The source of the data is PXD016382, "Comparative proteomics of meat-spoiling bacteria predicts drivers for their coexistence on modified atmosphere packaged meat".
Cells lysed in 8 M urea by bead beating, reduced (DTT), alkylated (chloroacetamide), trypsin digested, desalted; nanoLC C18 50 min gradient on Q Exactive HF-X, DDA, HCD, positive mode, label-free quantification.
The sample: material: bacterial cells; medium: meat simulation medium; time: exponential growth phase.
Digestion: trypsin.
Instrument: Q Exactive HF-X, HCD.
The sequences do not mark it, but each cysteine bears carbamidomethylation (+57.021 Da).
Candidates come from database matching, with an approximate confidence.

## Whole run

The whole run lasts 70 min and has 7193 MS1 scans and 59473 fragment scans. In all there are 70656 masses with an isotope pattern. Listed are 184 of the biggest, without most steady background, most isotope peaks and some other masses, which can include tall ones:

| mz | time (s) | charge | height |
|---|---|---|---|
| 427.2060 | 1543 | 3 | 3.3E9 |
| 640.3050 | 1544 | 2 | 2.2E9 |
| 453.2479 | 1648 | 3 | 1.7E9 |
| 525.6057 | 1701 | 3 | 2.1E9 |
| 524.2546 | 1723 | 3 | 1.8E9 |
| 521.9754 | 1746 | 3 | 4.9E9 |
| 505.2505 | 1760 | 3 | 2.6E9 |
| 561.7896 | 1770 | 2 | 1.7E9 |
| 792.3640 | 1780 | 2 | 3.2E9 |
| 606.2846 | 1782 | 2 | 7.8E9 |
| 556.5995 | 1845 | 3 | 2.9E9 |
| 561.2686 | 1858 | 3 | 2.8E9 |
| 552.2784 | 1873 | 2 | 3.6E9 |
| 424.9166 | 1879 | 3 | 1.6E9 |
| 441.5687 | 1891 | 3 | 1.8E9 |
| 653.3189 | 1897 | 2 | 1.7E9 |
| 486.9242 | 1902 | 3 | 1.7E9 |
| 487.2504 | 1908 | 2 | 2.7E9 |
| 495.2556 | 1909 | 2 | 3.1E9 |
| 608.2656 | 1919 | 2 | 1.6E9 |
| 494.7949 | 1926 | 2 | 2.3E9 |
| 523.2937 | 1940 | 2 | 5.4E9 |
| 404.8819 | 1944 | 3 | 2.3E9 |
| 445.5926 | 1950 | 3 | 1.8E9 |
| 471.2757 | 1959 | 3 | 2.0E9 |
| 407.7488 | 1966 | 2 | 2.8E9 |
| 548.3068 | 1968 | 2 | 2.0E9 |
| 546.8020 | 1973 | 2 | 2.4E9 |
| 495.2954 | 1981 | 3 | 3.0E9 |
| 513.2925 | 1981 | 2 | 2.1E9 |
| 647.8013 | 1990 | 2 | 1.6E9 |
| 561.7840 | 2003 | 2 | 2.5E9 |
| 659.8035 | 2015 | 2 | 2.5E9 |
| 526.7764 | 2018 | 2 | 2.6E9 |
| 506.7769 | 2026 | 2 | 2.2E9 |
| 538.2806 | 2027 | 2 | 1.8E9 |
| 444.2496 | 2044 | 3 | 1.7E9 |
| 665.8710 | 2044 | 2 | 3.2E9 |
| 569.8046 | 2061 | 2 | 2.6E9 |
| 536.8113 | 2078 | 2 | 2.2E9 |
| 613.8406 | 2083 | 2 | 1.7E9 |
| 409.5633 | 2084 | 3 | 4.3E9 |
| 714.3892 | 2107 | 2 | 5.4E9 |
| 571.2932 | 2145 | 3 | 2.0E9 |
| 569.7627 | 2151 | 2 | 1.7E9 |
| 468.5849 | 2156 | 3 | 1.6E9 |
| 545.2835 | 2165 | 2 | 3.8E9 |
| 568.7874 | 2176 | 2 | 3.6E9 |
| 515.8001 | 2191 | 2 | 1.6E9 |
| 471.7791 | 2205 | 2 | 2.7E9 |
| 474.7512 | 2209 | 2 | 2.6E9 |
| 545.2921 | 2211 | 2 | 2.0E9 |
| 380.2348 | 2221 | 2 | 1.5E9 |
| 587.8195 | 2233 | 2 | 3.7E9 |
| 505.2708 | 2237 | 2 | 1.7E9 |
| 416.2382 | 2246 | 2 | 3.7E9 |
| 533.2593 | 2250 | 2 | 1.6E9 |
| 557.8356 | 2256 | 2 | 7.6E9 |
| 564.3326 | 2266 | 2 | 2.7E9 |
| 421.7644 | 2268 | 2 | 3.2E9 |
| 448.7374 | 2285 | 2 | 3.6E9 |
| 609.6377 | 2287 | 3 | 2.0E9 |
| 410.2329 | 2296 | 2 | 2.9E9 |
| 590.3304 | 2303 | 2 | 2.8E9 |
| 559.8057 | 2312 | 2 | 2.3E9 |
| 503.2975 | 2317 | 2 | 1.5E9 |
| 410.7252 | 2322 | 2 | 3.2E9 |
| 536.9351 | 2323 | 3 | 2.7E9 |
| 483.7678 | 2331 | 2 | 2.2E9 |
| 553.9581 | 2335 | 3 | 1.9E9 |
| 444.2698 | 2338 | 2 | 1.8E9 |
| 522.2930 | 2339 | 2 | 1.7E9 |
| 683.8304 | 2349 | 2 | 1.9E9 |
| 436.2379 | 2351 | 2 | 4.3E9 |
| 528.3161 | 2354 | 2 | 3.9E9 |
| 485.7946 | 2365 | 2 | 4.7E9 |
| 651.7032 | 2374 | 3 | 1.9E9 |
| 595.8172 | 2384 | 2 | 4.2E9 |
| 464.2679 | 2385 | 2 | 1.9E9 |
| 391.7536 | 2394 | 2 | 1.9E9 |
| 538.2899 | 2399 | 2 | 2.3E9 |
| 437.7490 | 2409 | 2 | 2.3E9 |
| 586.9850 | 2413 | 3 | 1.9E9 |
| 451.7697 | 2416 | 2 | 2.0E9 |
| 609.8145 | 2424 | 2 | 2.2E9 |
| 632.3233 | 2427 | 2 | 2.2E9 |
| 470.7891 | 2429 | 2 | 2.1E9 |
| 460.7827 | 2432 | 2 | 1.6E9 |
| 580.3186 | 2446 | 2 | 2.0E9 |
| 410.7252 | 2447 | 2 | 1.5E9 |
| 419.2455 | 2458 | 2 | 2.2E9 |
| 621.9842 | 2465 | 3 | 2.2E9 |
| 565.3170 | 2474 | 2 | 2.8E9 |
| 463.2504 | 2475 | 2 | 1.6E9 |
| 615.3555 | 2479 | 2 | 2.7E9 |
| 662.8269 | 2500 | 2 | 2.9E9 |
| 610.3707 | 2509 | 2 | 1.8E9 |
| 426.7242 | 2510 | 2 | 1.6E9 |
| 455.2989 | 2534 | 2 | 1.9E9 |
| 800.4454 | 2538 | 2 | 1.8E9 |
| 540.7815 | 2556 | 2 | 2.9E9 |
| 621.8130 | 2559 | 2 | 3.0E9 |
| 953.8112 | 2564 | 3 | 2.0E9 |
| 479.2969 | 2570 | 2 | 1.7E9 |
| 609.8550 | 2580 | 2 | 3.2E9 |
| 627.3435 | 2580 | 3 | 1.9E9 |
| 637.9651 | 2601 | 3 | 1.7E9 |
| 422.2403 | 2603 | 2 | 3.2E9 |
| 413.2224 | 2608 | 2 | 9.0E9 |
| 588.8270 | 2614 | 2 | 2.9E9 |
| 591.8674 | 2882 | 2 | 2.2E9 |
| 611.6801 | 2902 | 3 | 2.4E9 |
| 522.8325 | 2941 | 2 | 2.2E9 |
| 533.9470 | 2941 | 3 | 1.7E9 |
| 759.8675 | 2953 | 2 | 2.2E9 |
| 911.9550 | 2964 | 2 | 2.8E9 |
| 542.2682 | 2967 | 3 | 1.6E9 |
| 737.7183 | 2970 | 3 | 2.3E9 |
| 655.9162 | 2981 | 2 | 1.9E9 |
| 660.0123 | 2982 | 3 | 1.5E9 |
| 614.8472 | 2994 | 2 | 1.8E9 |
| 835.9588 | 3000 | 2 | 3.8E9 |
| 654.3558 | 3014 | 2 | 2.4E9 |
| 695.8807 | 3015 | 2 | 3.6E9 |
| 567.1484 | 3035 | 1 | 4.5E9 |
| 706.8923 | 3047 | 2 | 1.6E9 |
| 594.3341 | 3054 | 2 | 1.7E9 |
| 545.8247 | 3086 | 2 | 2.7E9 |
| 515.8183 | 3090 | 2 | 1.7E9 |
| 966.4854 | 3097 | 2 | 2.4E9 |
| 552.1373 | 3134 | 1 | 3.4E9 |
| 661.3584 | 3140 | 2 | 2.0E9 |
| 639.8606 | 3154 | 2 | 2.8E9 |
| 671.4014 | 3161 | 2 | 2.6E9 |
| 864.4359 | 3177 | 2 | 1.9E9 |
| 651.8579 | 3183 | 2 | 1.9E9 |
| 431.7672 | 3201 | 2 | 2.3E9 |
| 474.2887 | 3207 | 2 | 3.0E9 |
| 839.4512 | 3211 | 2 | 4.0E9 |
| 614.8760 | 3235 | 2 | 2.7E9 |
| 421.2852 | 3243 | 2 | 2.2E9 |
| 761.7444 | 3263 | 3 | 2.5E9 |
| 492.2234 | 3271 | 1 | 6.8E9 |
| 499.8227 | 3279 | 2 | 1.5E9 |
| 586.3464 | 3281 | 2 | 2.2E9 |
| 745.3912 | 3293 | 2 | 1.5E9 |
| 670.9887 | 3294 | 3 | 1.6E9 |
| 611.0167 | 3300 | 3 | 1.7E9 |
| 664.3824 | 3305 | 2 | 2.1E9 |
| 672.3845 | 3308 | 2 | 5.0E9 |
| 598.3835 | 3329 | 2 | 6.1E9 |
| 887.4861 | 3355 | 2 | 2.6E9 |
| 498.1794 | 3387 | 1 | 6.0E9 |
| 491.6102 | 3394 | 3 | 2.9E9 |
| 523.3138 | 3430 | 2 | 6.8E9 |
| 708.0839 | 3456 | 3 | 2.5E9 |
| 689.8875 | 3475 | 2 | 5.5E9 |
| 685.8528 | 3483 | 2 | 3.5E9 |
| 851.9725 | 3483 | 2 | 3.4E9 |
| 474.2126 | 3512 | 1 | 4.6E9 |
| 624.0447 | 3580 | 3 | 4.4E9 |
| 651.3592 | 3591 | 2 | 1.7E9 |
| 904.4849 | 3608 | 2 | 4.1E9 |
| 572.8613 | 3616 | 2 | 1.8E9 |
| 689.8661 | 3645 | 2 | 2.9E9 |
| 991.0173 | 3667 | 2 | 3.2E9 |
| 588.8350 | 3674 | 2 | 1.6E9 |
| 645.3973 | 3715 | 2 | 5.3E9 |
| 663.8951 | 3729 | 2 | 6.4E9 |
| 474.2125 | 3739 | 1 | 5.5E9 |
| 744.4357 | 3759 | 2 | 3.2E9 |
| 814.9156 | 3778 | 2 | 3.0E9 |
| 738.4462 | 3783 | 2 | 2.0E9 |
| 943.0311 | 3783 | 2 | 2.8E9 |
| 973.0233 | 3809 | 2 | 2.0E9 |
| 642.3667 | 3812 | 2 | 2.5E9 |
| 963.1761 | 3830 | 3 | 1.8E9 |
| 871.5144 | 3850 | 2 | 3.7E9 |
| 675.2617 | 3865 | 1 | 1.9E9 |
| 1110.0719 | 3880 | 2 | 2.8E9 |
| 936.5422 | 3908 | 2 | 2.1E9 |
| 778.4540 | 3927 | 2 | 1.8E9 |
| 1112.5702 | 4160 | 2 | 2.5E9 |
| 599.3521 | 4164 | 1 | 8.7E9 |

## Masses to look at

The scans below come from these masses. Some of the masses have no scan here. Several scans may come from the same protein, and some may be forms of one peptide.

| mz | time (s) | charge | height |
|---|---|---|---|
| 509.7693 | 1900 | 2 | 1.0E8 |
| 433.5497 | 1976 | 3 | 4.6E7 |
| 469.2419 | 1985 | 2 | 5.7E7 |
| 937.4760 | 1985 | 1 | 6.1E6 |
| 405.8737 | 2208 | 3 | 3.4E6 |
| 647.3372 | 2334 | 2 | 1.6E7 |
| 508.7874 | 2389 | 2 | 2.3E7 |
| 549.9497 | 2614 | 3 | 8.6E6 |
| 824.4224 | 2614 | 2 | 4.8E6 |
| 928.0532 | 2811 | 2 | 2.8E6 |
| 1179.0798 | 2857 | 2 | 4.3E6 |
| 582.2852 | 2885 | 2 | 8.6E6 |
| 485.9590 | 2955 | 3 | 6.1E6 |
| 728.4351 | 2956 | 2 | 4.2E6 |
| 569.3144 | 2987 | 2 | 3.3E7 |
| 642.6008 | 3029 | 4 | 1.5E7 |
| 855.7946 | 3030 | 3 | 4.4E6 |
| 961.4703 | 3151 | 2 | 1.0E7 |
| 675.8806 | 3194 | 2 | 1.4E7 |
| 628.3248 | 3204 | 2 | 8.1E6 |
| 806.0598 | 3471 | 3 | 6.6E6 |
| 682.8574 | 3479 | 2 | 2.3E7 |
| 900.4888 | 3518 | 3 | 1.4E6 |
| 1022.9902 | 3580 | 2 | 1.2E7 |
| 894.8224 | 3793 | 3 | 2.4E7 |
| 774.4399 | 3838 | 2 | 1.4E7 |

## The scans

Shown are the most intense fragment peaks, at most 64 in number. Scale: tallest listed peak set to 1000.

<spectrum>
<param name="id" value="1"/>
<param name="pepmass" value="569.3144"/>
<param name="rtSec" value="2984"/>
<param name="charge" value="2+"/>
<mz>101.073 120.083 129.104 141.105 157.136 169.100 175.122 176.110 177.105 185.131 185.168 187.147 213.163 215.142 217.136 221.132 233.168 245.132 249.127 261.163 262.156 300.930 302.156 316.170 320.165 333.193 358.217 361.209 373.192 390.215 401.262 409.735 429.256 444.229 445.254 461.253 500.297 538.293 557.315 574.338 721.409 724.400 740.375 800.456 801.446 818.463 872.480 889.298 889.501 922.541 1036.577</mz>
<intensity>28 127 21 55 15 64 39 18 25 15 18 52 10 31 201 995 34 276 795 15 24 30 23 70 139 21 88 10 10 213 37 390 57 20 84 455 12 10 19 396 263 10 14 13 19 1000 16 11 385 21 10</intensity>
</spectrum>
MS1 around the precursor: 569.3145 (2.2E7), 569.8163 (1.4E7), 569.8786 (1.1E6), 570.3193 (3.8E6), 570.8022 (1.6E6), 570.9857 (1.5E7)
Putative IDs: {"TFAPFIAGASR": 0.99}
From: Cytochrome O ubiquinol oxidase (CKN69_05315, A0A2R8A2B0)
Peak assignments:
175.122: y1
262.156: y2
333.193: y3
390.215: y4
461.253: y5
574.338: y6
721.409: y7
361.209: y7++
818.463: y8
409.735: y8++
889.501: y9
445.254: y9++
1036.577: y10
249.127: b2
320.165: b3
316.170: y3-NH3
373.192: y4-NH3
444.229: y5-NH3
557.315: y6-NH3
800.456: y8-H2O
872.480: y9-NH3
302.156: b3-H2O
221.132: a2
141.105: internal-AP-CO
157.136: internal-IA-CO
169.100: internal-AP
185.131: internal-IA
217.136: internal-PF-CO
233.168: internal-FI-CO
245.132: internal-PF
261.163: internal-FI
358.217: internal-PFI
429.256: internal-APFI
120.083: imm(F)

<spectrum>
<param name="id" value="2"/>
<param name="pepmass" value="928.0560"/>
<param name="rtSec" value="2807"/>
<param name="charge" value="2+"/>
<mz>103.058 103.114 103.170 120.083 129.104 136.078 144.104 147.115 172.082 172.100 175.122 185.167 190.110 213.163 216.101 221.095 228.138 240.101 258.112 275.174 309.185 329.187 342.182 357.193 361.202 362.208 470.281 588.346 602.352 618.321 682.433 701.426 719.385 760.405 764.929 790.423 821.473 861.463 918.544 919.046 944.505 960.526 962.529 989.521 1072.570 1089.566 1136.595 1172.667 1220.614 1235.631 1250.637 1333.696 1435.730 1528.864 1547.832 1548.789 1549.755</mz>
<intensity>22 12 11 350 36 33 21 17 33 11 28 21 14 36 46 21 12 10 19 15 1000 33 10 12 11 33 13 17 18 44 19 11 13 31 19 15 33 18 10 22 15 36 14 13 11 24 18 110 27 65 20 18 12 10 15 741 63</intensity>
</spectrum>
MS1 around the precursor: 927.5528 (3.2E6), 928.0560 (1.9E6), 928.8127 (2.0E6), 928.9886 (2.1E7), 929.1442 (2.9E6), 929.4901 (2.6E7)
Putative IDs: {"LVINGGKPLSGELTISGAK with an M+1 precursor": 0.90}
From: UDP-N-acetylglucosamine 1-carboxyvinyltransferase (murA, A0AAW8RAK4)
Peak assignments:
147.115: y1
275.174: y3
362.208: y4
962.529: y10
1172.667: y12
1528.864: y16
764.929: y16++
821.473: y17++
213.163: b2
682.433: b7
129.104: y1-H2O
185.167: a2
918.544: prec-H2O++
919.046: prec-H2O++ 13C

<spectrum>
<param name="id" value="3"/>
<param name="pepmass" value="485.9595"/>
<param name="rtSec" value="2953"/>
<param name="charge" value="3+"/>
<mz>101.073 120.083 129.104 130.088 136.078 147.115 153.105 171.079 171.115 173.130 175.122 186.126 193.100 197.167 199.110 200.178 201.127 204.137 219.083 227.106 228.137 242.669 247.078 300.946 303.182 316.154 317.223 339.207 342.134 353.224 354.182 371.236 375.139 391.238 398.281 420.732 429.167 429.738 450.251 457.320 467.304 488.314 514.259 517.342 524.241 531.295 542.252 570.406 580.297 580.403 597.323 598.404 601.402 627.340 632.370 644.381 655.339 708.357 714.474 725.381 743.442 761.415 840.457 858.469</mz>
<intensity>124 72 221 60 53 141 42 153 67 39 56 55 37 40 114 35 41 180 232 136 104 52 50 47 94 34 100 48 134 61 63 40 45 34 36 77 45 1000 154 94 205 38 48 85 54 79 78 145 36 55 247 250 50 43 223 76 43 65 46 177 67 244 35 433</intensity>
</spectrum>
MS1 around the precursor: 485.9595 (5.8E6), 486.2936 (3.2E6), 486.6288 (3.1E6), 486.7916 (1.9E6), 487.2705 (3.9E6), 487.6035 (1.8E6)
Putative IDs: {"KVGLSIPEDSLLGK": 0.99}
From: Cytochrome O ubiquinol oxidase (CKN69_05315, A0A2R8A2B0)
Peak assignments:
147.115: y1
204.137: y2
317.223: y3
517.342: y5
632.370: y6
761.415: y7
858.469: y8
429.738: y8++
398.281: b4
598.404: b6
129.104: y1-H2O
130.088: y1-NH3
186.126: y2-H2O
840.457: y8-H2O
420.732: y8-H2O++
467.304: b5-H2O
200.178: a2
570.406: a6
171.115: internal-GL
173.130: internal-LS-CO
199.110: internal-PE-CO
201.127: internal-LS
227.106: internal-PE
316.154: internal-DSL
342.134: internal-PED
371.236: internal-GLSI
429.167: internal-PEDS
542.252: internal-PEDSL
655.339: internal-PEDSLL

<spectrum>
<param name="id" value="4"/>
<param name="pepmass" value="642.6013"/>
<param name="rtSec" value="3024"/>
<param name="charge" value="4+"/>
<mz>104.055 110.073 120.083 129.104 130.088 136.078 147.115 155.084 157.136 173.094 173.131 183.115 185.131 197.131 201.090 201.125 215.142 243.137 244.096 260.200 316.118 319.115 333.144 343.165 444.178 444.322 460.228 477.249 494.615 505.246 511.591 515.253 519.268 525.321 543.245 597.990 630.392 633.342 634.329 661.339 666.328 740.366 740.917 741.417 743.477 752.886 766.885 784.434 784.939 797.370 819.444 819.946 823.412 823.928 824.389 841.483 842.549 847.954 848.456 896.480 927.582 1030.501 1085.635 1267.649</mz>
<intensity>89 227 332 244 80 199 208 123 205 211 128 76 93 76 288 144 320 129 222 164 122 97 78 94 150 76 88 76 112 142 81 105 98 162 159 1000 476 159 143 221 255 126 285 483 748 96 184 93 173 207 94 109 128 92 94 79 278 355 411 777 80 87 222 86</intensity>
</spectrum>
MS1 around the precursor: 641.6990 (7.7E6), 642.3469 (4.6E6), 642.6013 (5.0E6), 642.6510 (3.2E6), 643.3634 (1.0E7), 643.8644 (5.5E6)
Putative IDs: {"YGQGVVGLPGGCFLGPRPIDQHIK with an M+2 precursor": 0.90}
From: UDP-N-acetylglucosamine 1-carboxyvinyltransferase (murA, A0AAW8RAK4)
Peak assignments:
147.115: y1
260.200: y2
525.321: y4
819.444: y14++
847.954: y15++
896.480: y16++
597.990: y16+++
505.246: b5
661.339: b7
129.104: y1-H2O
130.088: y1-NH3
1085.635: y9-H2O
477.249: a5
633.342: a7
110.073: imm(H)
120.083: imm(F)
136.078: imm(Y)
819.946: y14++ 13C
848.456: y15++ 13C

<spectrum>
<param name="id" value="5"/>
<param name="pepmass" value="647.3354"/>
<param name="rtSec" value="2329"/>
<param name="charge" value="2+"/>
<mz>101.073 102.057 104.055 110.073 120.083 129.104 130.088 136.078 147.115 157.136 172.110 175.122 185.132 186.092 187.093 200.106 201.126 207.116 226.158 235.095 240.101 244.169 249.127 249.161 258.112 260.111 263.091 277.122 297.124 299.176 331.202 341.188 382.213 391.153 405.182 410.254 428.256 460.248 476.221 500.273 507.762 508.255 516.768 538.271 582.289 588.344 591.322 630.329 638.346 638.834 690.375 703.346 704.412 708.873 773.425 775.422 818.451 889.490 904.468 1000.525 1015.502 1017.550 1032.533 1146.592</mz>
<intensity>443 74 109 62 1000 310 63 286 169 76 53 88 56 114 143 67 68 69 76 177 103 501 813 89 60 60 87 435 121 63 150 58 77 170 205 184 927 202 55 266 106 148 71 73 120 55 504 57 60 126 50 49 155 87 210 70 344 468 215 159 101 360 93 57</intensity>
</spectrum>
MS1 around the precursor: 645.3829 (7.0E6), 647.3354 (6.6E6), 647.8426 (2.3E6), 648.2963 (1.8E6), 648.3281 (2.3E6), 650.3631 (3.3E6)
Putative IDs: {"FEQANLYPSPK": 0.99}
From: Xaa-Pro aminopeptidase (CKN69_05465, A0A7Z8G4V0)
Peak assignments:
147.115: y1
244.169: y2
331.202: y3
428.256: y4
591.322: y5
704.412: y6
818.451: y7
889.490: y8
1017.550: y9
1146.592: y10
277.122: b2
405.182: b3
476.221: b4
703.346: b6
129.104: y1-H2O
130.088: y1-NH3
226.158: y2-H2O
1000.525: y9-NH3
500.273: y9-H2O++
249.127: a2
172.110: internal-QA-CO
200.106: internal-QA
240.101: internal-EQ-H2O
258.112: internal-EQ
299.176: internal-ANL
101.073: imm(Q)
102.057: imm(E)
120.083: imm(F)
136.078: imm(Y)

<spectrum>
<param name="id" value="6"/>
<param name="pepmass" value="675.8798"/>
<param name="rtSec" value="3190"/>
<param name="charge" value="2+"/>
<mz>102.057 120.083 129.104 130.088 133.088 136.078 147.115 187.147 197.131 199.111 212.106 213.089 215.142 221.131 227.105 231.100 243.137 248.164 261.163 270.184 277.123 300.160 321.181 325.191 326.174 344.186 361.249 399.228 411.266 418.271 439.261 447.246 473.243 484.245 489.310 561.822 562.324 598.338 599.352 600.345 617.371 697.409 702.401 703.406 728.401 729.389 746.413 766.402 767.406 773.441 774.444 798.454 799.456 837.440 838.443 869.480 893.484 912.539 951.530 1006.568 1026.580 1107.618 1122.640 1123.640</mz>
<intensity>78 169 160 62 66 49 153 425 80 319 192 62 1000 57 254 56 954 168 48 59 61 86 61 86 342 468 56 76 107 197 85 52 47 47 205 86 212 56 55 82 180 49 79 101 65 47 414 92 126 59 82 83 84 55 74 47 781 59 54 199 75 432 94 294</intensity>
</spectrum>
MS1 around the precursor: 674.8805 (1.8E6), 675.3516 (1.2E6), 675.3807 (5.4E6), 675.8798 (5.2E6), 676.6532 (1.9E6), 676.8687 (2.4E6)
Putative IDs: {"LETLFEQAGLTK with an M+1 precursor": 0.99}
From: Xaa-Pro aminopeptidase (CKN69_05465, A0A7Z8G4V0)
Peak assignments:
147.115: y1
248.164: y2
361.249: y3
418.271: y4
489.310: y5
617.371: y6
746.413: y7
893.484: y8
447.246: y8++
1006.568: y9
1107.618: y10
243.137: b2
344.186: b3
129.104: y1-H2O
130.088: y1-NH3
600.345: y6-NH3
728.401: y7-H2O
729.389: y7-NH3
326.174: b3-H2O
439.261: b4-H2O
215.142: a2
213.089: internal-ET-H2O
231.100: internal-ET
261.163: internal-LF
277.123: internal-FE
102.057: imm(E)
120.083: imm(F)

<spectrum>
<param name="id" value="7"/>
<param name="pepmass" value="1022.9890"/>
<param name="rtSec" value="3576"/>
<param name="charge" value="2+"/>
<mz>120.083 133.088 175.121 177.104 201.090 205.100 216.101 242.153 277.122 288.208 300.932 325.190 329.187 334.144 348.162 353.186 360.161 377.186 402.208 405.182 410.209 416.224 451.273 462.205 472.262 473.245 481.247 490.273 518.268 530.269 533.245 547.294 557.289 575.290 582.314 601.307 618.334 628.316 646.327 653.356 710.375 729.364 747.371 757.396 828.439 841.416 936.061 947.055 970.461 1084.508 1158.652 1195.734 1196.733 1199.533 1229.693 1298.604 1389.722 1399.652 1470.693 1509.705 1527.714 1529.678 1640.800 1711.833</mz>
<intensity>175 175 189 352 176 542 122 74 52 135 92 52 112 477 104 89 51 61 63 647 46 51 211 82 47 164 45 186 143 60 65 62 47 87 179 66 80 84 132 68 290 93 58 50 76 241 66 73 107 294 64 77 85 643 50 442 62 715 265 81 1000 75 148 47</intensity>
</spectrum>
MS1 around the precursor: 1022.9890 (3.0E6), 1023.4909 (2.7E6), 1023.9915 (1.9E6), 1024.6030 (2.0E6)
Putative IDs: {"GFEALGATVDNEMGAMYLR": 0.99}
From: UDP-N-acetylglucosamine 1-carboxyvinyltransferase (murA, A0AAW8RAK4)
Peak assignments:
175.121: y1
288.208: y2
451.273: y3
582.314: y4
653.356: y5
710.375: y6
841.416: y7
970.461: y8
1084.508: y9
1199.533: y10
1298.604: y11
1399.652: y12
1470.693: y13
1527.714: y14
1640.800: y15
1711.833: y16
205.100: b2
334.144: b3
405.182: b4
518.268: b5
575.290: b6
646.327: b7
747.371: b8
1509.705: y14-H2O
628.316: b7-H2O
729.364: b8-H2O
828.439: b9-H2O
177.104: a2
377.186: a4
490.273: a5
547.294: a6
618.334: a7
201.090: internal-EA
242.153: internal-ALG
277.122: internal-FE
329.187: internal-GATV
348.162: internal-FEA
120.083: imm(F)

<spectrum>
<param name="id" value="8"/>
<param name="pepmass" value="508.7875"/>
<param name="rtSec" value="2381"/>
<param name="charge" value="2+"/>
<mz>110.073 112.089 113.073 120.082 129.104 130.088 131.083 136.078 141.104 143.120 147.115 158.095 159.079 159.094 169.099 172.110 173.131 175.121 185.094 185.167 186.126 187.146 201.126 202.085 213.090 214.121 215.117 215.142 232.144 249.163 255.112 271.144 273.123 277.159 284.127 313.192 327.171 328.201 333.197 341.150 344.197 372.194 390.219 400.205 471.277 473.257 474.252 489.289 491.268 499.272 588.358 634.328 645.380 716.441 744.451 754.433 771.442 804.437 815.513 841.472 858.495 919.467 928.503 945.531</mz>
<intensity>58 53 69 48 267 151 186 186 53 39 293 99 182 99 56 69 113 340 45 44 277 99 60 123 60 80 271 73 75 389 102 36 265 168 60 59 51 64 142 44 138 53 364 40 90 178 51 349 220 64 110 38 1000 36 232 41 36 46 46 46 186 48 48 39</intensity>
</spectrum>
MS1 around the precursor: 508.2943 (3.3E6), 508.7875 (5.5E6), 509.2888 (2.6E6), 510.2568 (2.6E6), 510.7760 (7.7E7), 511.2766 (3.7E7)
Putative IDs: {"ASNVGVVGWK": 0.99}
From: Xaa-Pro aminopeptidase (CKN69_05465, A0A7Z8G4V0)
Peak assignments:
147.115: y1
333.197: y2
390.219: y3
489.289: y4
588.358: y5
645.380: y6
744.451: y7
858.495: y8
945.531: y9
159.079: b2
273.123: b3
372.194: b4
129.104: y1-H2O
130.088: y1-NH3
471.277: y4-H2O
841.472: y8-NH3
928.503: y9-NH3
255.112: b3-H2O
131.083: a2
344.197: a4
186.126: internal-NV-CO
202.085: internal-SN
214.121: internal-NV
271.144: internal-NVG
313.192: internal-GVVG
159.094: imm(W)

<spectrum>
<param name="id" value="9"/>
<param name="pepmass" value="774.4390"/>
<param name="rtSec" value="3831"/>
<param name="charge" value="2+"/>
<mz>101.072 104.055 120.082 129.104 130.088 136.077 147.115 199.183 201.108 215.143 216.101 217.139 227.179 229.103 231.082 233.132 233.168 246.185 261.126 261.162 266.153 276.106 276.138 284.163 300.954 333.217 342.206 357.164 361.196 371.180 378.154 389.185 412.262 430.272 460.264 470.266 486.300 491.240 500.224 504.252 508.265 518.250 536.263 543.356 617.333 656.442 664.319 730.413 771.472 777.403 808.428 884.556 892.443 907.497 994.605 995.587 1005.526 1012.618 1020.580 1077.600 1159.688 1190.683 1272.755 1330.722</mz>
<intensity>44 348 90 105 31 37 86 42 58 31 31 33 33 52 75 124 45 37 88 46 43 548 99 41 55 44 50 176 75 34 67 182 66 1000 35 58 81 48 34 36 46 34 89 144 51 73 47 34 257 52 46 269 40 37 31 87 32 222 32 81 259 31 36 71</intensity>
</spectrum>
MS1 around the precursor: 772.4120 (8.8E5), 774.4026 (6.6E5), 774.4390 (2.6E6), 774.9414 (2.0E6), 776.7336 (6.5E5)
Putative IDs: {"SGMLFQIDIIPSVK": 0.99}
From: Xaa-Pro aminopeptidase (CKN69_05465, A0A7Z8G4V0)
Peak assignments:
147.115: y1
246.185: y2
333.217: y3
430.272: y4
543.356: y5
656.442: y6
771.472: y7
884.556: y8
1012.618: y9
1159.688: y10
1272.755: y11
276.106: b3
389.185: b4
536.263: b5
664.319: b6
777.403: b7
892.443: b8
1005.526: b9
129.104: y1-H2O
130.088: y1-NH3
412.262: y4-H2O
994.605: y9-H2O
995.587: y9-NH3
371.180: b4-H2O
518.250: b5-H2O
361.196: a4
508.265: a5
199.183: internal-II-CO
227.179: internal-II
233.168: internal-LF-CO
261.162: internal-LF
266.153: internal-PSV-H2O
276.138: internal-FQ
284.163: internal-PSV
342.206: internal-IDI
470.266: internal-QIDI
504.252: internal-FQID
101.072: imm(Q)
104.055: imm(M)
120.082: imm(F)

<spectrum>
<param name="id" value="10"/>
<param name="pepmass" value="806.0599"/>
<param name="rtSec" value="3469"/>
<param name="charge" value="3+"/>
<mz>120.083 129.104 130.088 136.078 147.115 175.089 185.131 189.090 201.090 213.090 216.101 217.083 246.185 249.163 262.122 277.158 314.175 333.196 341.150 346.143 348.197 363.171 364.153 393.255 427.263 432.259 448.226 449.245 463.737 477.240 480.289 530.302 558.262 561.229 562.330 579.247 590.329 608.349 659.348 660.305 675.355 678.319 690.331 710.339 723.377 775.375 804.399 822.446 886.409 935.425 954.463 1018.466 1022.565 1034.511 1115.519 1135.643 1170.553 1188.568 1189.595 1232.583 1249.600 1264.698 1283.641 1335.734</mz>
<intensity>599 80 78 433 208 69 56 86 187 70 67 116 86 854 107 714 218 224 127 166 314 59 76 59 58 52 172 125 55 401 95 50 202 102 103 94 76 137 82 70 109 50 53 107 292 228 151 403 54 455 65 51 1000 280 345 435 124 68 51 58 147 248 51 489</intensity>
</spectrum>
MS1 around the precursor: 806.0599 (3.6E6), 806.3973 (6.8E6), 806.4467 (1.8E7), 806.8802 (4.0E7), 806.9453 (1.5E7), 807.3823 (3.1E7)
Putative IDs: {"ADLIHCPFFSLPDQPMDGEVK": 0.99}
From: Xaa-Pro aminopeptidase (CKN69_05465, A0A7Z8G4V0)
Peak assignments:
147.115: y1
246.185: y2
678.319: y6
775.375: y7
1018.466: y9
1115.519: y10
558.262: y10++
710.339: b6
954.463: b8
1188.568: b10
129.104: y1-H2O
130.088: y1-NH3
660.305: y6-H2O
886.409: y8-NH3
1170.553: b10-H2O
1283.641: b11-H2O
341.150: internal-PDQ
120.083: imm(F)
Apparently also in the isolation window: YLAEISLVDQSFVK (2+, m/z 806.45): b2 277.158, b3 348.197, y3 393.255, b4 477.240, y4 480.289, b5 590.329, y5 608.349, y6 723.377, y7 822.446, y9 1022.565, y11 1264.698, y12 1335.734

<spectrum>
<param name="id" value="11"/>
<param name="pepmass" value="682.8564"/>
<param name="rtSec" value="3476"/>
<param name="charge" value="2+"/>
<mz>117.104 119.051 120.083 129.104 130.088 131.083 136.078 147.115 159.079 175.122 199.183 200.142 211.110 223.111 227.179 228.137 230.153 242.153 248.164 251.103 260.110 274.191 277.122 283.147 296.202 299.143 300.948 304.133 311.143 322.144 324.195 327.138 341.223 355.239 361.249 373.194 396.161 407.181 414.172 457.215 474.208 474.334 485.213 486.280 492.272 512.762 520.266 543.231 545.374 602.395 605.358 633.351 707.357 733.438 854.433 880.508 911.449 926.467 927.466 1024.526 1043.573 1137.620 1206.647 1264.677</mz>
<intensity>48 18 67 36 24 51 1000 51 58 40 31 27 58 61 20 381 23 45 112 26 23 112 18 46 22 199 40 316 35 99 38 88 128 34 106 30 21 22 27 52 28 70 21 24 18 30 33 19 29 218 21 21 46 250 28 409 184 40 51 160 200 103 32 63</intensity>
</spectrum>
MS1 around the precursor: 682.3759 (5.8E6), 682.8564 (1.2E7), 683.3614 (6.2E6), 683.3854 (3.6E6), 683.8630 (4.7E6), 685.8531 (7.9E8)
Putative IDs: {"ASYYFMGALLTK": 0.99}
From: UDP-N-acetylglucosamine 1-carboxyvinyltransferase (murA, A0AAW8RAK4)
Peak assignments:
147.115: y1
248.164: y2
361.249: y3
474.334: y4
545.374: y5
602.395: y6
733.438: y7
880.508: y8
1043.573: y9
1206.647: y10
159.079: b2
322.144: b3
485.213: b4
129.104: y1-H2O
130.088: y1-NH3
230.153: y2-H2O
304.133: b3-H2O
131.083: a2
457.215: a4
199.183: internal-LL-CO
227.179: internal-LL
242.153: internal-GAL
260.110: internal-MGA
283.147: internal-YF-CO
299.143: internal-YY-CO
311.143: internal-YF
327.138: internal-YY
355.239: internal-GALL
373.194: internal-MGAL
396.161: internal-SYY-H2O
407.181: internal-FMGA
414.172: internal-SYY
474.208: internal-YYF
120.083: imm(F)
136.078: imm(Y)

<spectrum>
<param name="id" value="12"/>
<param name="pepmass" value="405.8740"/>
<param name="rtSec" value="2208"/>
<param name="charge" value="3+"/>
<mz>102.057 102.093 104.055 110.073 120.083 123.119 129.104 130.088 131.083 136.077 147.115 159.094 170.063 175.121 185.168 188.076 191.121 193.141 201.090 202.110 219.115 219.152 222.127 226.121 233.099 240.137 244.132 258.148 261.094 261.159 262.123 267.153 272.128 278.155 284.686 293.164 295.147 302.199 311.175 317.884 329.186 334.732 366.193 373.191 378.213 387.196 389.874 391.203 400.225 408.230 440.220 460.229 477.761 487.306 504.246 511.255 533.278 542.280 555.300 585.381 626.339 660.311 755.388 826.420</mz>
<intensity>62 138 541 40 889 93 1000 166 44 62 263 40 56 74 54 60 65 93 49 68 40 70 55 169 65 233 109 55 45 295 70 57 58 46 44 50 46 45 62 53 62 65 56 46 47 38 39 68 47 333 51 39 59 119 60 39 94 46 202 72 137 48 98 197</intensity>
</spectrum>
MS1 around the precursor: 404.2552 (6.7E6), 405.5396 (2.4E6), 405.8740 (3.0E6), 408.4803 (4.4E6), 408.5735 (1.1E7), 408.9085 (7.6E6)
Putative IDs: {"MEKAEAFFNK with an M+1 precursor": 0.99}
From: Cytochrome O ubiquinol oxidase (CKN69_05315, A0A2R8A2B0)
Peak assignments:
147.115: y1
261.159: y2
131.083: y2++
408.230: y3
555.300: y4
278.155: y4++
626.339: y5
755.388: y6
826.420: y7
477.761: y8++
542.280: y9++
261.094: b2
460.229: b4
660.311: b6
129.104: y1-H2O
130.088: y1-NH3
244.132: y2-NH3
391.203: y3-NH3
533.278: y9-H2O++
233.099: a2
191.121: internal-AF-CO
201.090: internal-AE
219.115: internal-AF
240.137: internal-EK-H2O
258.148: internal-EK
262.123: internal-FN
267.153: internal-FF-CO
272.128: internal-AEA
295.147: internal-FF
311.175: internal-EKA-H2O
329.186: internal-EKA
400.225: internal-KAEA
102.057: imm(E)
104.055: imm(M)
120.083: imm(F)

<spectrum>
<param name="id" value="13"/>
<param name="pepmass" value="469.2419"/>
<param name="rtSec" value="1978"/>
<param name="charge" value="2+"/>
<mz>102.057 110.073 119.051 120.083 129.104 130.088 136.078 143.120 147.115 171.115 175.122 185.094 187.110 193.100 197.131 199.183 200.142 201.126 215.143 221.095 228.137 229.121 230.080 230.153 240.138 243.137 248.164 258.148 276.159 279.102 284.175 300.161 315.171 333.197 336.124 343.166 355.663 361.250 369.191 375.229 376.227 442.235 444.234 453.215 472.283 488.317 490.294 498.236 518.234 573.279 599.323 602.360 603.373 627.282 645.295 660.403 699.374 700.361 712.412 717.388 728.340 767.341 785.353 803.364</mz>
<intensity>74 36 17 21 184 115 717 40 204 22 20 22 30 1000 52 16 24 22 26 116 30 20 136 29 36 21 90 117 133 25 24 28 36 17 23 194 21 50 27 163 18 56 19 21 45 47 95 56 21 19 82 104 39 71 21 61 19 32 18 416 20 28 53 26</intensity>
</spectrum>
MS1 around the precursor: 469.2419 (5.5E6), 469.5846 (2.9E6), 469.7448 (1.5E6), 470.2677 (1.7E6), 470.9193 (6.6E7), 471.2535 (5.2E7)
Putative IDs: {"GYDNIVEK": 0.99}
From: UDP-N-acetylglucosamine 1-carboxyvinyltransferase (murA, A0AAW8RAK4)
Peak assignments:
147.115: y1
276.159: y2
375.229: y3
488.317: y4
602.360: y5
717.388: y6
221.095: b2
336.124: b3
129.104: y1-H2O
130.088: y1-NH3
258.148: y2-H2O
699.374: y6-H2O
700.361: y6-NH3
645.295: b6-NH3
193.100: a2
200.142: internal-NI-CO
201.126: internal-VE-CO
228.137: internal-NI
229.121: internal-VE
230.080: internal-DN
279.102: internal-YD
343.166: internal-DNI
442.235: internal-DNIV
102.057: imm(E)
136.078: imm(Y)

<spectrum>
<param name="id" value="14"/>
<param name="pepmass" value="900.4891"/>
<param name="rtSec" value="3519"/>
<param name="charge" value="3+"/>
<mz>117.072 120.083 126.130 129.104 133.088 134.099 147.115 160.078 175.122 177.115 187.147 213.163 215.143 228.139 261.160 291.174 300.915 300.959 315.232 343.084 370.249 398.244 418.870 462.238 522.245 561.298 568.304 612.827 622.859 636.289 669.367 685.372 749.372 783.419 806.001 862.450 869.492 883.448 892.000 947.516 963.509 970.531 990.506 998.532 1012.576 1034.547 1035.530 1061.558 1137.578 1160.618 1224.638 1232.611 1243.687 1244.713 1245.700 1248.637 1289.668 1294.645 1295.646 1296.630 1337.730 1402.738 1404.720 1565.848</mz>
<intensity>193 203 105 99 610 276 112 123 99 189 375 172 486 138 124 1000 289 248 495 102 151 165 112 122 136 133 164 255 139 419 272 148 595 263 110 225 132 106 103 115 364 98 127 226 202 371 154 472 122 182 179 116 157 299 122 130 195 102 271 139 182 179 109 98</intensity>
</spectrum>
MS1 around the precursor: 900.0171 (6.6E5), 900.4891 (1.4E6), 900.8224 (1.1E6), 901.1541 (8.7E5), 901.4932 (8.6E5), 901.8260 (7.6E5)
Putative IDs: {"TIIENAAREPEIIDVATLLNNM[Oxidation]GGK with an M+1 precursor": 0.99}
From: UDP-N-acetylglucosamine 1-carboxyvinyltransferase (murA, A0AAW8RAK4)
Peak assignments:
147.115: y1
261.160: y3
522.245: y5
636.289: y6
749.372: y7
862.450: y8
963.509: y9
1034.547: y10
1248.637: y12
215.143: b2
869.492: b8
998.532: b9
1224.638: b11
612.827: b11++
1337.730: b12
669.367: b12++
1565.848: b14
783.419: b14++
129.104: y1-H2O
685.372: y7-CH4SO
187.147: a2
568.304: internal-PEIID

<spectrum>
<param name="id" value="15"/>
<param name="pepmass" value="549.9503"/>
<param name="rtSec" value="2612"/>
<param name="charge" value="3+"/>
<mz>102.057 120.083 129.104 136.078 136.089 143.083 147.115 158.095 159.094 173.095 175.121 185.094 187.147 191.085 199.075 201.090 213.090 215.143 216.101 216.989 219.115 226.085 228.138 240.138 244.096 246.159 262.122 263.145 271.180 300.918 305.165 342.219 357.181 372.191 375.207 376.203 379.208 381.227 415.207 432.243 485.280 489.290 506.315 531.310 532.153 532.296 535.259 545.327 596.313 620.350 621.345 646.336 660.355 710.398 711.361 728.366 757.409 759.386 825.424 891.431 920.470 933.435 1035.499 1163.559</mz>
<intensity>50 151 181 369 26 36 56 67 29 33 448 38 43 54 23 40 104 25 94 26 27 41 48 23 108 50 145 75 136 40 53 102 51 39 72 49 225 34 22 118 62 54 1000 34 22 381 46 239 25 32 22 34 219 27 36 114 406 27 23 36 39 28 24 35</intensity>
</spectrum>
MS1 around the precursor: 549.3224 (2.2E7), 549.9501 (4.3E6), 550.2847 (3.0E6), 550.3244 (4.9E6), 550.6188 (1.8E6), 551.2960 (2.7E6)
Putative IDs: {"NEIKQDYPDLWAR": 0.99}
From: Xaa-Pro aminopeptidase (CKN69_05465, A0A7Z8G4V0)
Peak assignments:
175.121: y1
246.159: y2
432.243: y3
545.327: y4
660.355: y5
757.409: y6
379.208: y6++
920.470: y7
1035.499: y8
1163.559: y9
646.336: y10++
244.096: b2
357.181: b3
485.280: b4
728.366: b6
891.431: b7
158.095: y1-NH3
226.085: b2-H2O
596.313: b5-NH3
216.101: a2
185.094: internal-PD-CO
213.090: internal-PD
372.191: internal-KQD
535.259: internal-KQDY
102.057: imm(E)
136.078: imm(Y)
159.094: imm(W)

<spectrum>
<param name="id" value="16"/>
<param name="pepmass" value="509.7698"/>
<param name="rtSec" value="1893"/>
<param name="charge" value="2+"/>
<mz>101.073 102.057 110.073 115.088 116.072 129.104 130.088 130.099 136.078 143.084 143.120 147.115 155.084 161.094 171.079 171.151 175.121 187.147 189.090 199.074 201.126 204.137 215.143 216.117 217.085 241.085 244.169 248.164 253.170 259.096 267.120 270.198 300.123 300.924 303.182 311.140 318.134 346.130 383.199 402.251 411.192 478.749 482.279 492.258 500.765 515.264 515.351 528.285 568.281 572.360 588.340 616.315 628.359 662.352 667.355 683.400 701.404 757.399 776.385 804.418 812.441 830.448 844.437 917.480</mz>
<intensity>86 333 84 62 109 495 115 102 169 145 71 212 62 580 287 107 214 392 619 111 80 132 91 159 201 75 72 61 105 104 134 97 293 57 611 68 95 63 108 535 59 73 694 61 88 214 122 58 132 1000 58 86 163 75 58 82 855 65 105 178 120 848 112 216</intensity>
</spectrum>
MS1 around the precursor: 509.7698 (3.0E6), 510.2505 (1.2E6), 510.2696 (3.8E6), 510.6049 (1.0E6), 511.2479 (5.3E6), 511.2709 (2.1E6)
Putative IDs: {"TSEEGLVGAR": 0.99}
From: UDP-N-acetylglucosamine 1-carboxyvinyltransferase (murA, A0AAW8RAK4)
Peak assignments:
175.121: y1
303.182: y3
402.251: y4
572.360: y6
701.404: y7
830.448: y8
917.480: y9
189.090: b2
318.134: b3
683.400: y7-H2O
812.441: y8-H2O
171.079: b2-H2O
300.123: b3-H2O
161.094: a2
500.765: prec-H2O++
199.074: internal-SE-H2O
217.085: internal-SE
241.085: internal-EE-H2O
259.096: internal-EE
346.130: internal-SEE
102.057: imm(E)

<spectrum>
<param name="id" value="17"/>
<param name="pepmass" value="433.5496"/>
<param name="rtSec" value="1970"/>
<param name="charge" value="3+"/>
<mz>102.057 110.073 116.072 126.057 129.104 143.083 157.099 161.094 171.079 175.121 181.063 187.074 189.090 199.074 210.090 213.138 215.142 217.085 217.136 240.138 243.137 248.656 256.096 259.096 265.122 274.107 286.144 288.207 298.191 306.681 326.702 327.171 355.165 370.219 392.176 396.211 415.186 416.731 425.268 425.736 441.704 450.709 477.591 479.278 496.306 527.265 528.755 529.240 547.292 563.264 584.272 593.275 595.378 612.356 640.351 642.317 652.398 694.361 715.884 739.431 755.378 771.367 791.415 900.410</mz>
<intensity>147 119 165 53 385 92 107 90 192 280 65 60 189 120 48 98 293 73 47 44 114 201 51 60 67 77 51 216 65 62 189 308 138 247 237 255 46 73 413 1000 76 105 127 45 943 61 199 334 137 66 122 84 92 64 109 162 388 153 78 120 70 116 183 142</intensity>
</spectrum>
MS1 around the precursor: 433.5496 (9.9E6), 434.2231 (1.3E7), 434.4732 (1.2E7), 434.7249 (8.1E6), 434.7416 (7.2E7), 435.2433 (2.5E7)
Putative IDs: {"IEGVEELHGCR": 0.99}
From: UDP-N-acetylglucosamine 1-carboxyvinyltransferase (murA, A0AAW8RAK4)
Peak assignments:
175.121: y1
392.176: y3
529.240: y4
265.122: y4++
642.317: y5
771.367: y6
900.410: y7
450.709: y7++
528.755: y9++
593.275: y10++
243.137: b2
441.704: y7-H2O++
584.272: y10-H2O++
215.142: a2
286.144: internal-EGV
415.186: internal-EGVE
102.057: imm(E)
110.073: imm(H)

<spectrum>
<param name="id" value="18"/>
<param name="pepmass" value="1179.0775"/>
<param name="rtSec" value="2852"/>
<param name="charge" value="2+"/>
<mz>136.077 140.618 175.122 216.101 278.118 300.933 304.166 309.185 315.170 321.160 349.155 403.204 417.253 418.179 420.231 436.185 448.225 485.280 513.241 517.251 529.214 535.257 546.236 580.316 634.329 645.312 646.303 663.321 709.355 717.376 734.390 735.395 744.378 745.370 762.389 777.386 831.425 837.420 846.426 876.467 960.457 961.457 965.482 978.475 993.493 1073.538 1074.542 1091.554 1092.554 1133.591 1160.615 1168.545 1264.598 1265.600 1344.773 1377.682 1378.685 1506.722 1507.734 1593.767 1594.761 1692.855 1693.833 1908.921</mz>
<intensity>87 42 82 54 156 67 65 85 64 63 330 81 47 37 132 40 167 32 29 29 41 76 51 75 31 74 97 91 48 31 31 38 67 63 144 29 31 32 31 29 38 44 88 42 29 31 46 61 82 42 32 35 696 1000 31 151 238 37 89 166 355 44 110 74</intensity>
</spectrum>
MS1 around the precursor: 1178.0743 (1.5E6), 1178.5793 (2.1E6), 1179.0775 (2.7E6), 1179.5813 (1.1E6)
Putative IDs: {"GGYAVSQVSELPSDQQEYLER with an M+2 precursor": 0.99}
From: Xaa-Pro aminopeptidase (CKN69_05465, A0A7Z8G4V0)
Peak assignments:
175.122: y1
304.166: y2
417.253: y3
580.316: y4
709.355: y5
837.420: y6
965.482: y7
1264.598: y10
1377.682: y11
1506.722: y12
1593.767: y13
278.118: b3
349.155: b4
448.225: b5
535.257: b6
663.321: b7
762.389: b8
978.475: b10
1091.554: b11
517.251: b6-H2O
645.312: b7-H2O
744.378: b8-H2O
960.457: b10-H2O
1073.538: b11-H2O
321.160: a4
420.231: a5
734.390: a8
216.101: internal-SQ
315.170: internal-VSQ
136.077: imm(Y)
735.395: a8 13C
961.457: b10-H2O 13C
1074.542: b11-H2O 13C
1092.554: b11 13C
1265.600: y10 13C
1378.685: y11 13C
1507.734: y12 13C
1594.761: y13 13C

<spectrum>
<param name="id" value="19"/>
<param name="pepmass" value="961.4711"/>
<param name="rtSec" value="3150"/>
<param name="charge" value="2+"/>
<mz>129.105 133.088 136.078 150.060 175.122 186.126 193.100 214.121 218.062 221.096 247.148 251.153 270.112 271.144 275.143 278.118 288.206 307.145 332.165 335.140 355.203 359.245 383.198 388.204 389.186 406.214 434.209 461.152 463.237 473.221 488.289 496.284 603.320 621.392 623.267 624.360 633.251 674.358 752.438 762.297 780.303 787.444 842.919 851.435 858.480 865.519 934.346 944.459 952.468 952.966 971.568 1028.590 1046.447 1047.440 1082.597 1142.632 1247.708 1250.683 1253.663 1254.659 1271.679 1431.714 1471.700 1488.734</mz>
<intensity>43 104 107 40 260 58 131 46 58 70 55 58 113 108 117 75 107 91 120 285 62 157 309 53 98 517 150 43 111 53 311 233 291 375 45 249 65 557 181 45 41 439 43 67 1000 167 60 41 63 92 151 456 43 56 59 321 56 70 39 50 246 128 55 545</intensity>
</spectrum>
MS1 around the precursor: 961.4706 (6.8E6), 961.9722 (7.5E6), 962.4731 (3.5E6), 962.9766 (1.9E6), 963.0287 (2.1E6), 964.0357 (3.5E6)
Putative IDs: {"GYGGVGCENGIALADEALR": 0.99}
From: Xaa-Pro aminopeptidase (CKN69_05465, A0A7Z8G4V0)
Peak assignments:
175.122: y1
288.206: y2
359.245: y3
488.289: y4
603.320: y5
674.358: y6
787.444: y7
858.480: y8
971.568: y9
1028.590: y10
1142.632: y11
1271.679: y12
1431.714: y13
1488.734: y14
851.435: y17++
221.096: b2
278.118: b3
335.140: b4
434.209: b5
780.303: b8
1253.663: y12-H2O
1254.659: y12-NH3
1471.700: y14-NH3
842.919: y17-NH3++
473.221: b6-H2O
633.251: b7-H2O
762.297: b8-H2O
934.346: b10-NH3
1046.447: b11-H2O
1047.440: b11-NH3
193.100: a2
307.145: a4
406.214: a5
952.468: prec-H2O++
952.966: prec-NH3++
214.121: internal-GGV
218.062: internal-GC
271.144: internal-GGVG
461.152: internal-GCEN
136.078: imm(Y)

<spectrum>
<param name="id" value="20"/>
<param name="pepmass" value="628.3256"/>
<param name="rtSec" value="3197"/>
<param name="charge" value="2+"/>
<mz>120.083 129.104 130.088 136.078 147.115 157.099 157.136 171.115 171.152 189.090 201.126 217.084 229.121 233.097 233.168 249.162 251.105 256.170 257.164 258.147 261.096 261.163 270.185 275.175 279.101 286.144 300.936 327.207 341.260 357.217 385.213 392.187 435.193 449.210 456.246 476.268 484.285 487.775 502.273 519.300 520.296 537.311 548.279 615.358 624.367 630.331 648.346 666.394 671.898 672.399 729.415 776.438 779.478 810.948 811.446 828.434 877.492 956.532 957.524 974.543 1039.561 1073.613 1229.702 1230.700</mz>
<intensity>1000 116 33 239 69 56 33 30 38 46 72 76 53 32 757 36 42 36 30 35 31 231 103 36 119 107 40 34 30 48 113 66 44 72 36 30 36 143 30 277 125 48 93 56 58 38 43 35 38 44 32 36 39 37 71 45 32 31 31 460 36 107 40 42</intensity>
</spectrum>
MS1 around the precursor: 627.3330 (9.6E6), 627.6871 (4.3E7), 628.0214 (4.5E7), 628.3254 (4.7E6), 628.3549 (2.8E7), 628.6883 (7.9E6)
Putative IDs: {"SEMELGTFLTK": 0.90}
From: Xaa-Pro aminopeptidase (CKN69_05465, A0A7Z8G4V0)
Peak assignments:
147.115: y1
666.394: y6
779.478: y7
1039.561: y9
217.084: b2
129.104: y1-H2O
130.088: y1-NH3
189.090: a2
120.083: imm(F)
Apparently also in the isolation window: FLYDLGVVPTKEPFQK (3+, m/z 627.68): b2 261.163, y2 275.175, y4 519.300, y5 648.346, y6 776.438, y7 877.492, y8 974.543, y9 1073.613, y11 1229.702

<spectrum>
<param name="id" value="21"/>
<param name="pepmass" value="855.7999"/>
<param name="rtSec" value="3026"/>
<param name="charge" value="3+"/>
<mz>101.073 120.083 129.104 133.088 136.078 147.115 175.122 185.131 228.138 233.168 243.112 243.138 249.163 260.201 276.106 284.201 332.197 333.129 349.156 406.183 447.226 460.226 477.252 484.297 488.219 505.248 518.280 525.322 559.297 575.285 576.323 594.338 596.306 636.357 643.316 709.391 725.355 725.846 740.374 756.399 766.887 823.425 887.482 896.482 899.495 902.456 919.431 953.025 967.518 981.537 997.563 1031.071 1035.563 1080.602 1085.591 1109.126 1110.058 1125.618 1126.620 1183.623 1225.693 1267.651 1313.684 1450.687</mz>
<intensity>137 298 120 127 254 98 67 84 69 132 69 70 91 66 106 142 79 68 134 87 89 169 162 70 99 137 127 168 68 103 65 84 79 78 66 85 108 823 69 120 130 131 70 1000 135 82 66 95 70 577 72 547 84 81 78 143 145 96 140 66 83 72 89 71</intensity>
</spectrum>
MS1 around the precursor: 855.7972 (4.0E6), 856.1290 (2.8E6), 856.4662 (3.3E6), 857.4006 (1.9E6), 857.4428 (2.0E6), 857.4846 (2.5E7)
Putative IDs: {"YGQGVVGLPGGCFLGPRPIDQHIK": 0.90}
From: UDP-N-acetylglucosamine 1-carboxyvinyltransferase (murA, A0AAW8RAK4)
Peak assignments:
147.115: y1
260.201: y2
525.322: y4
896.482: y16++
953.025: y17++
981.537: y18++
1031.071: y19++
1080.602: y20++
1109.126: y21++
349.156: b3
406.183: b4
505.248: b5
129.104: y1-H2O
887.482: y16-H2O++
488.219: b5-NH3
967.518: b11-H2O
477.252: a5
243.112: internal-GQG
101.073: imm(Q)
120.083: imm(F)
136.078: imm(Y)

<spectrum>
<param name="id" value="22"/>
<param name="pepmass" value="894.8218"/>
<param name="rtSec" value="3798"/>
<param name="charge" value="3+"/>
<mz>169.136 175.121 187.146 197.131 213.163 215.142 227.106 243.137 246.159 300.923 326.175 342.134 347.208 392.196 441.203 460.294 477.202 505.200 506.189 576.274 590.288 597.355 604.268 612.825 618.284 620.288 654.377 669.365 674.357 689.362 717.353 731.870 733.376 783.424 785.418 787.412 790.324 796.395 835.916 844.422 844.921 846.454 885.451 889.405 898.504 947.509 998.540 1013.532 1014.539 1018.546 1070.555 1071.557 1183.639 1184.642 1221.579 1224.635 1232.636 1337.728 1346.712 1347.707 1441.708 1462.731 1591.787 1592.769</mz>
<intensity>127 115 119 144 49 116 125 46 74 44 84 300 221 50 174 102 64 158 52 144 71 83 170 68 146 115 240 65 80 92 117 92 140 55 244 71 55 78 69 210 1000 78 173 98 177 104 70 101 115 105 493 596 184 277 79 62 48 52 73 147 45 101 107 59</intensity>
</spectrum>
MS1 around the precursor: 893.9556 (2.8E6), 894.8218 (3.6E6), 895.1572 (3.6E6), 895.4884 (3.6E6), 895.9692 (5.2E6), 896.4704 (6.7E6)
Putative IDs: {"TIIENAAREPEIIDVATLLNNMGGK": 0.99}
From: UDP-N-acetylglucosamine 1-carboxyvinyltransferase (murA, A0AAW8RAK4)
Peak assignments:
392.196: y4
620.288: y6
733.376: y7
846.454: y8
947.509: y9
1018.546: y10
1232.636: y12
215.142: b2
998.540: b9
1224.635: b11
612.825: b11++
1337.728: b12
669.365: b12++
783.424: b14++
785.418: y15-H2O++
197.131: b2-H2O
187.146: a2

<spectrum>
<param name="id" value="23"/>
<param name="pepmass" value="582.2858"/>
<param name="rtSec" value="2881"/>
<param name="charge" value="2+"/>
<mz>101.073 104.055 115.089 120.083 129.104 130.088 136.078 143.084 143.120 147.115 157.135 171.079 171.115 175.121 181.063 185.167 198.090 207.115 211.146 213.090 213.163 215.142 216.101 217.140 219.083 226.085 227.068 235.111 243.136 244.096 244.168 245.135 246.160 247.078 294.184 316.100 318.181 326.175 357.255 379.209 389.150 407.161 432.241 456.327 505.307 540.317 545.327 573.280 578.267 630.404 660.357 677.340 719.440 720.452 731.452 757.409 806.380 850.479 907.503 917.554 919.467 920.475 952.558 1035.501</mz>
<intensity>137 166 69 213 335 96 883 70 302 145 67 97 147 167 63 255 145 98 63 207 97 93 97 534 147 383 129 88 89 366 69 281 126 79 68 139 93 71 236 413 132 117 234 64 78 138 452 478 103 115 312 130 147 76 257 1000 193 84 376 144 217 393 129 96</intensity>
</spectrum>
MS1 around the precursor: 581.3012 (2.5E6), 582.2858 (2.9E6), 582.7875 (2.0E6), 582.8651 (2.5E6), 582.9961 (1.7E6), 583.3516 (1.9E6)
Against scan 15, the neutral mass is about 484.27 Da lighter. The peaks in common include that scan's y2, y3, y4, y5, y6, y6++, y7 and y8. Moved by the same mass: that scan's b6 to 244.096 (b2 here), b7 to 407.161 (b3 here).
Putative IDs: {"QDYPDLWAR": 0.99}
From: Xaa-Pro aminopeptidase (CKN69_05465, A0A7Z8G4V0)
Peak assignments:
175.121: y1
246.160: y2
432.241: y3
545.327: y4
660.357: y5
757.409: y6
379.209: y6++
920.475: y7
1035.501: y8
244.096: b2
407.161: b3
226.085: b2-H2O
227.068: b2-NH3
389.150: b3-H2O
101.073: a1
216.101: a2
573.280: prec-H2O++
213.090: internal-PD
326.175: internal-PDL
136.078: imm(Y)
Apparently also in the isolation window: MLIEVMENGK (2+, m/z 582.30): y1 147.115, b2 245.135, y3 318.181, y5 578.267, y6 677.340, y7 806.380, y8 919.467

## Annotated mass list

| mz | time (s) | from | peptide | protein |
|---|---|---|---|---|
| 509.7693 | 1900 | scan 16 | TSEEGLVGAR | murA |
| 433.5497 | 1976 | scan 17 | IEGVEELHGCR | murA |
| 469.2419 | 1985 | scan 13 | GYDNIVEK | murA |
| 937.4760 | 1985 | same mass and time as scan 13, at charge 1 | GYDNIVEK | murA |
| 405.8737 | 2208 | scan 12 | MEKAEAFFNK with an M+1 precursor | Cytochrome O ubiquinol oxidase (A0A2R8A2B0) |
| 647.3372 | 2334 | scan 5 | FEQANLYPSPK | Xaa-Pro aminopeptidase (A0A7Z8G4V0) |
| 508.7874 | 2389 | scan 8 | ASNVGVVGWK | Xaa-Pro aminopeptidase (A0A7Z8G4V0) |
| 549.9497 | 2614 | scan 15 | NEIKQDYPDLWAR | Xaa-Pro aminopeptidase (A0A7Z8G4V0) |
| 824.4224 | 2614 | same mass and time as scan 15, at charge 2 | NEIKQDYPDLWAR | Xaa-Pro aminopeptidase (A0A7Z8G4V0) |
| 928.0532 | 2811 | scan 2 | LVINGGKPLSGELTISGAK with an M+1 precursor | murA |
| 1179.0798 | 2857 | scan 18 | GGYAVSQVSELPSDQQEYLER with an M+2 precursor | Xaa-Pro aminopeptidase (A0A7Z8G4V0) |
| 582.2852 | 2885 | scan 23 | QDYPDLWAR | Xaa-Pro aminopeptidase (A0A7Z8G4V0) |
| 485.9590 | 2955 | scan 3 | KVGLSIPEDSLLGK | Cytochrome O ubiquinol oxidase (A0A2R8A2B0) |
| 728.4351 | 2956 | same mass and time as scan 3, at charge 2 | KVGLSIPEDSLLGK | Cytochrome O ubiquinol oxidase (A0A2R8A2B0) |
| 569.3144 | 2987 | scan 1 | TFAPFIAGASR | Cytochrome O ubiquinol oxidase (A0A2R8A2B0) |
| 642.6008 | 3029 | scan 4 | YGQGVVGLPGGCFLGPRPIDQHIK with an M+2 precursor | murA |
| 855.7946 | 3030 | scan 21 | YGQGVVGLPGGCFLGPRPIDQHIK | murA |
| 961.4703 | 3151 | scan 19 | GYGGVGCENGIALADEALR | Xaa-Pro aminopeptidase (A0A7Z8G4V0) |
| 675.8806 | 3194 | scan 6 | LETLFEQAGLTK with an M+1 precursor | Xaa-Pro aminopeptidase (A0A7Z8G4V0) |
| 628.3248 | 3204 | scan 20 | SEMELGTFLTK | Xaa-Pro aminopeptidase (A0A7Z8G4V0) |
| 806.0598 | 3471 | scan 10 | ADLIHCPFFSLPDQPMDGEVK | Xaa-Pro aminopeptidase (A0A7Z8G4V0) |
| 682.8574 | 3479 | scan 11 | ASYYFMGALLTK | murA |
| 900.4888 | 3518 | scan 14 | TIIENAAREPEIIDVATLLNNM[Oxidation]GGK with an M+1 precursor | murA |
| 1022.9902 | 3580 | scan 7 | GFEALGATVDNEMGAMYLR | murA |
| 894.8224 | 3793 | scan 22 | TIIENAAREPEIIDVATLLNNMGGK | murA |
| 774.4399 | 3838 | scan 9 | SGMLFQIDIIPSVK | Xaa-Pro aminopeptidase (A0A7Z8G4V0) |

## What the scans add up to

- Scans 1, 3 and 12: 3 peptides of Cytochrome O ubiquinol oxidase (CKN69_05315, A0A2R8A2B0). These scans cover residues 95-108, 115-124 and 141-151 of its 217 residues.
- Scans 2, 4, 7, 11, 13, 14, 16, 17, 21 and 22: 8 peptides of UDP-N-acetylglucosamine 1-carboxyvinyltransferase (murA, A0AAW8RAK4). These scans cover residues 4-22, 93-157, 182-206, 217-227 and 399-406 of its 421 residues.
- Scans 5, 6, 8, 9, 10, 15, 18, 19, 20 and 23: 10 peptides of Xaa-Pro aminopeptidase (CKN69_05465, A0A7Z8G4V0). These scans cover residues 89-131, 212-222, 239-249, 271-291 and 359-404 of its 451 residues.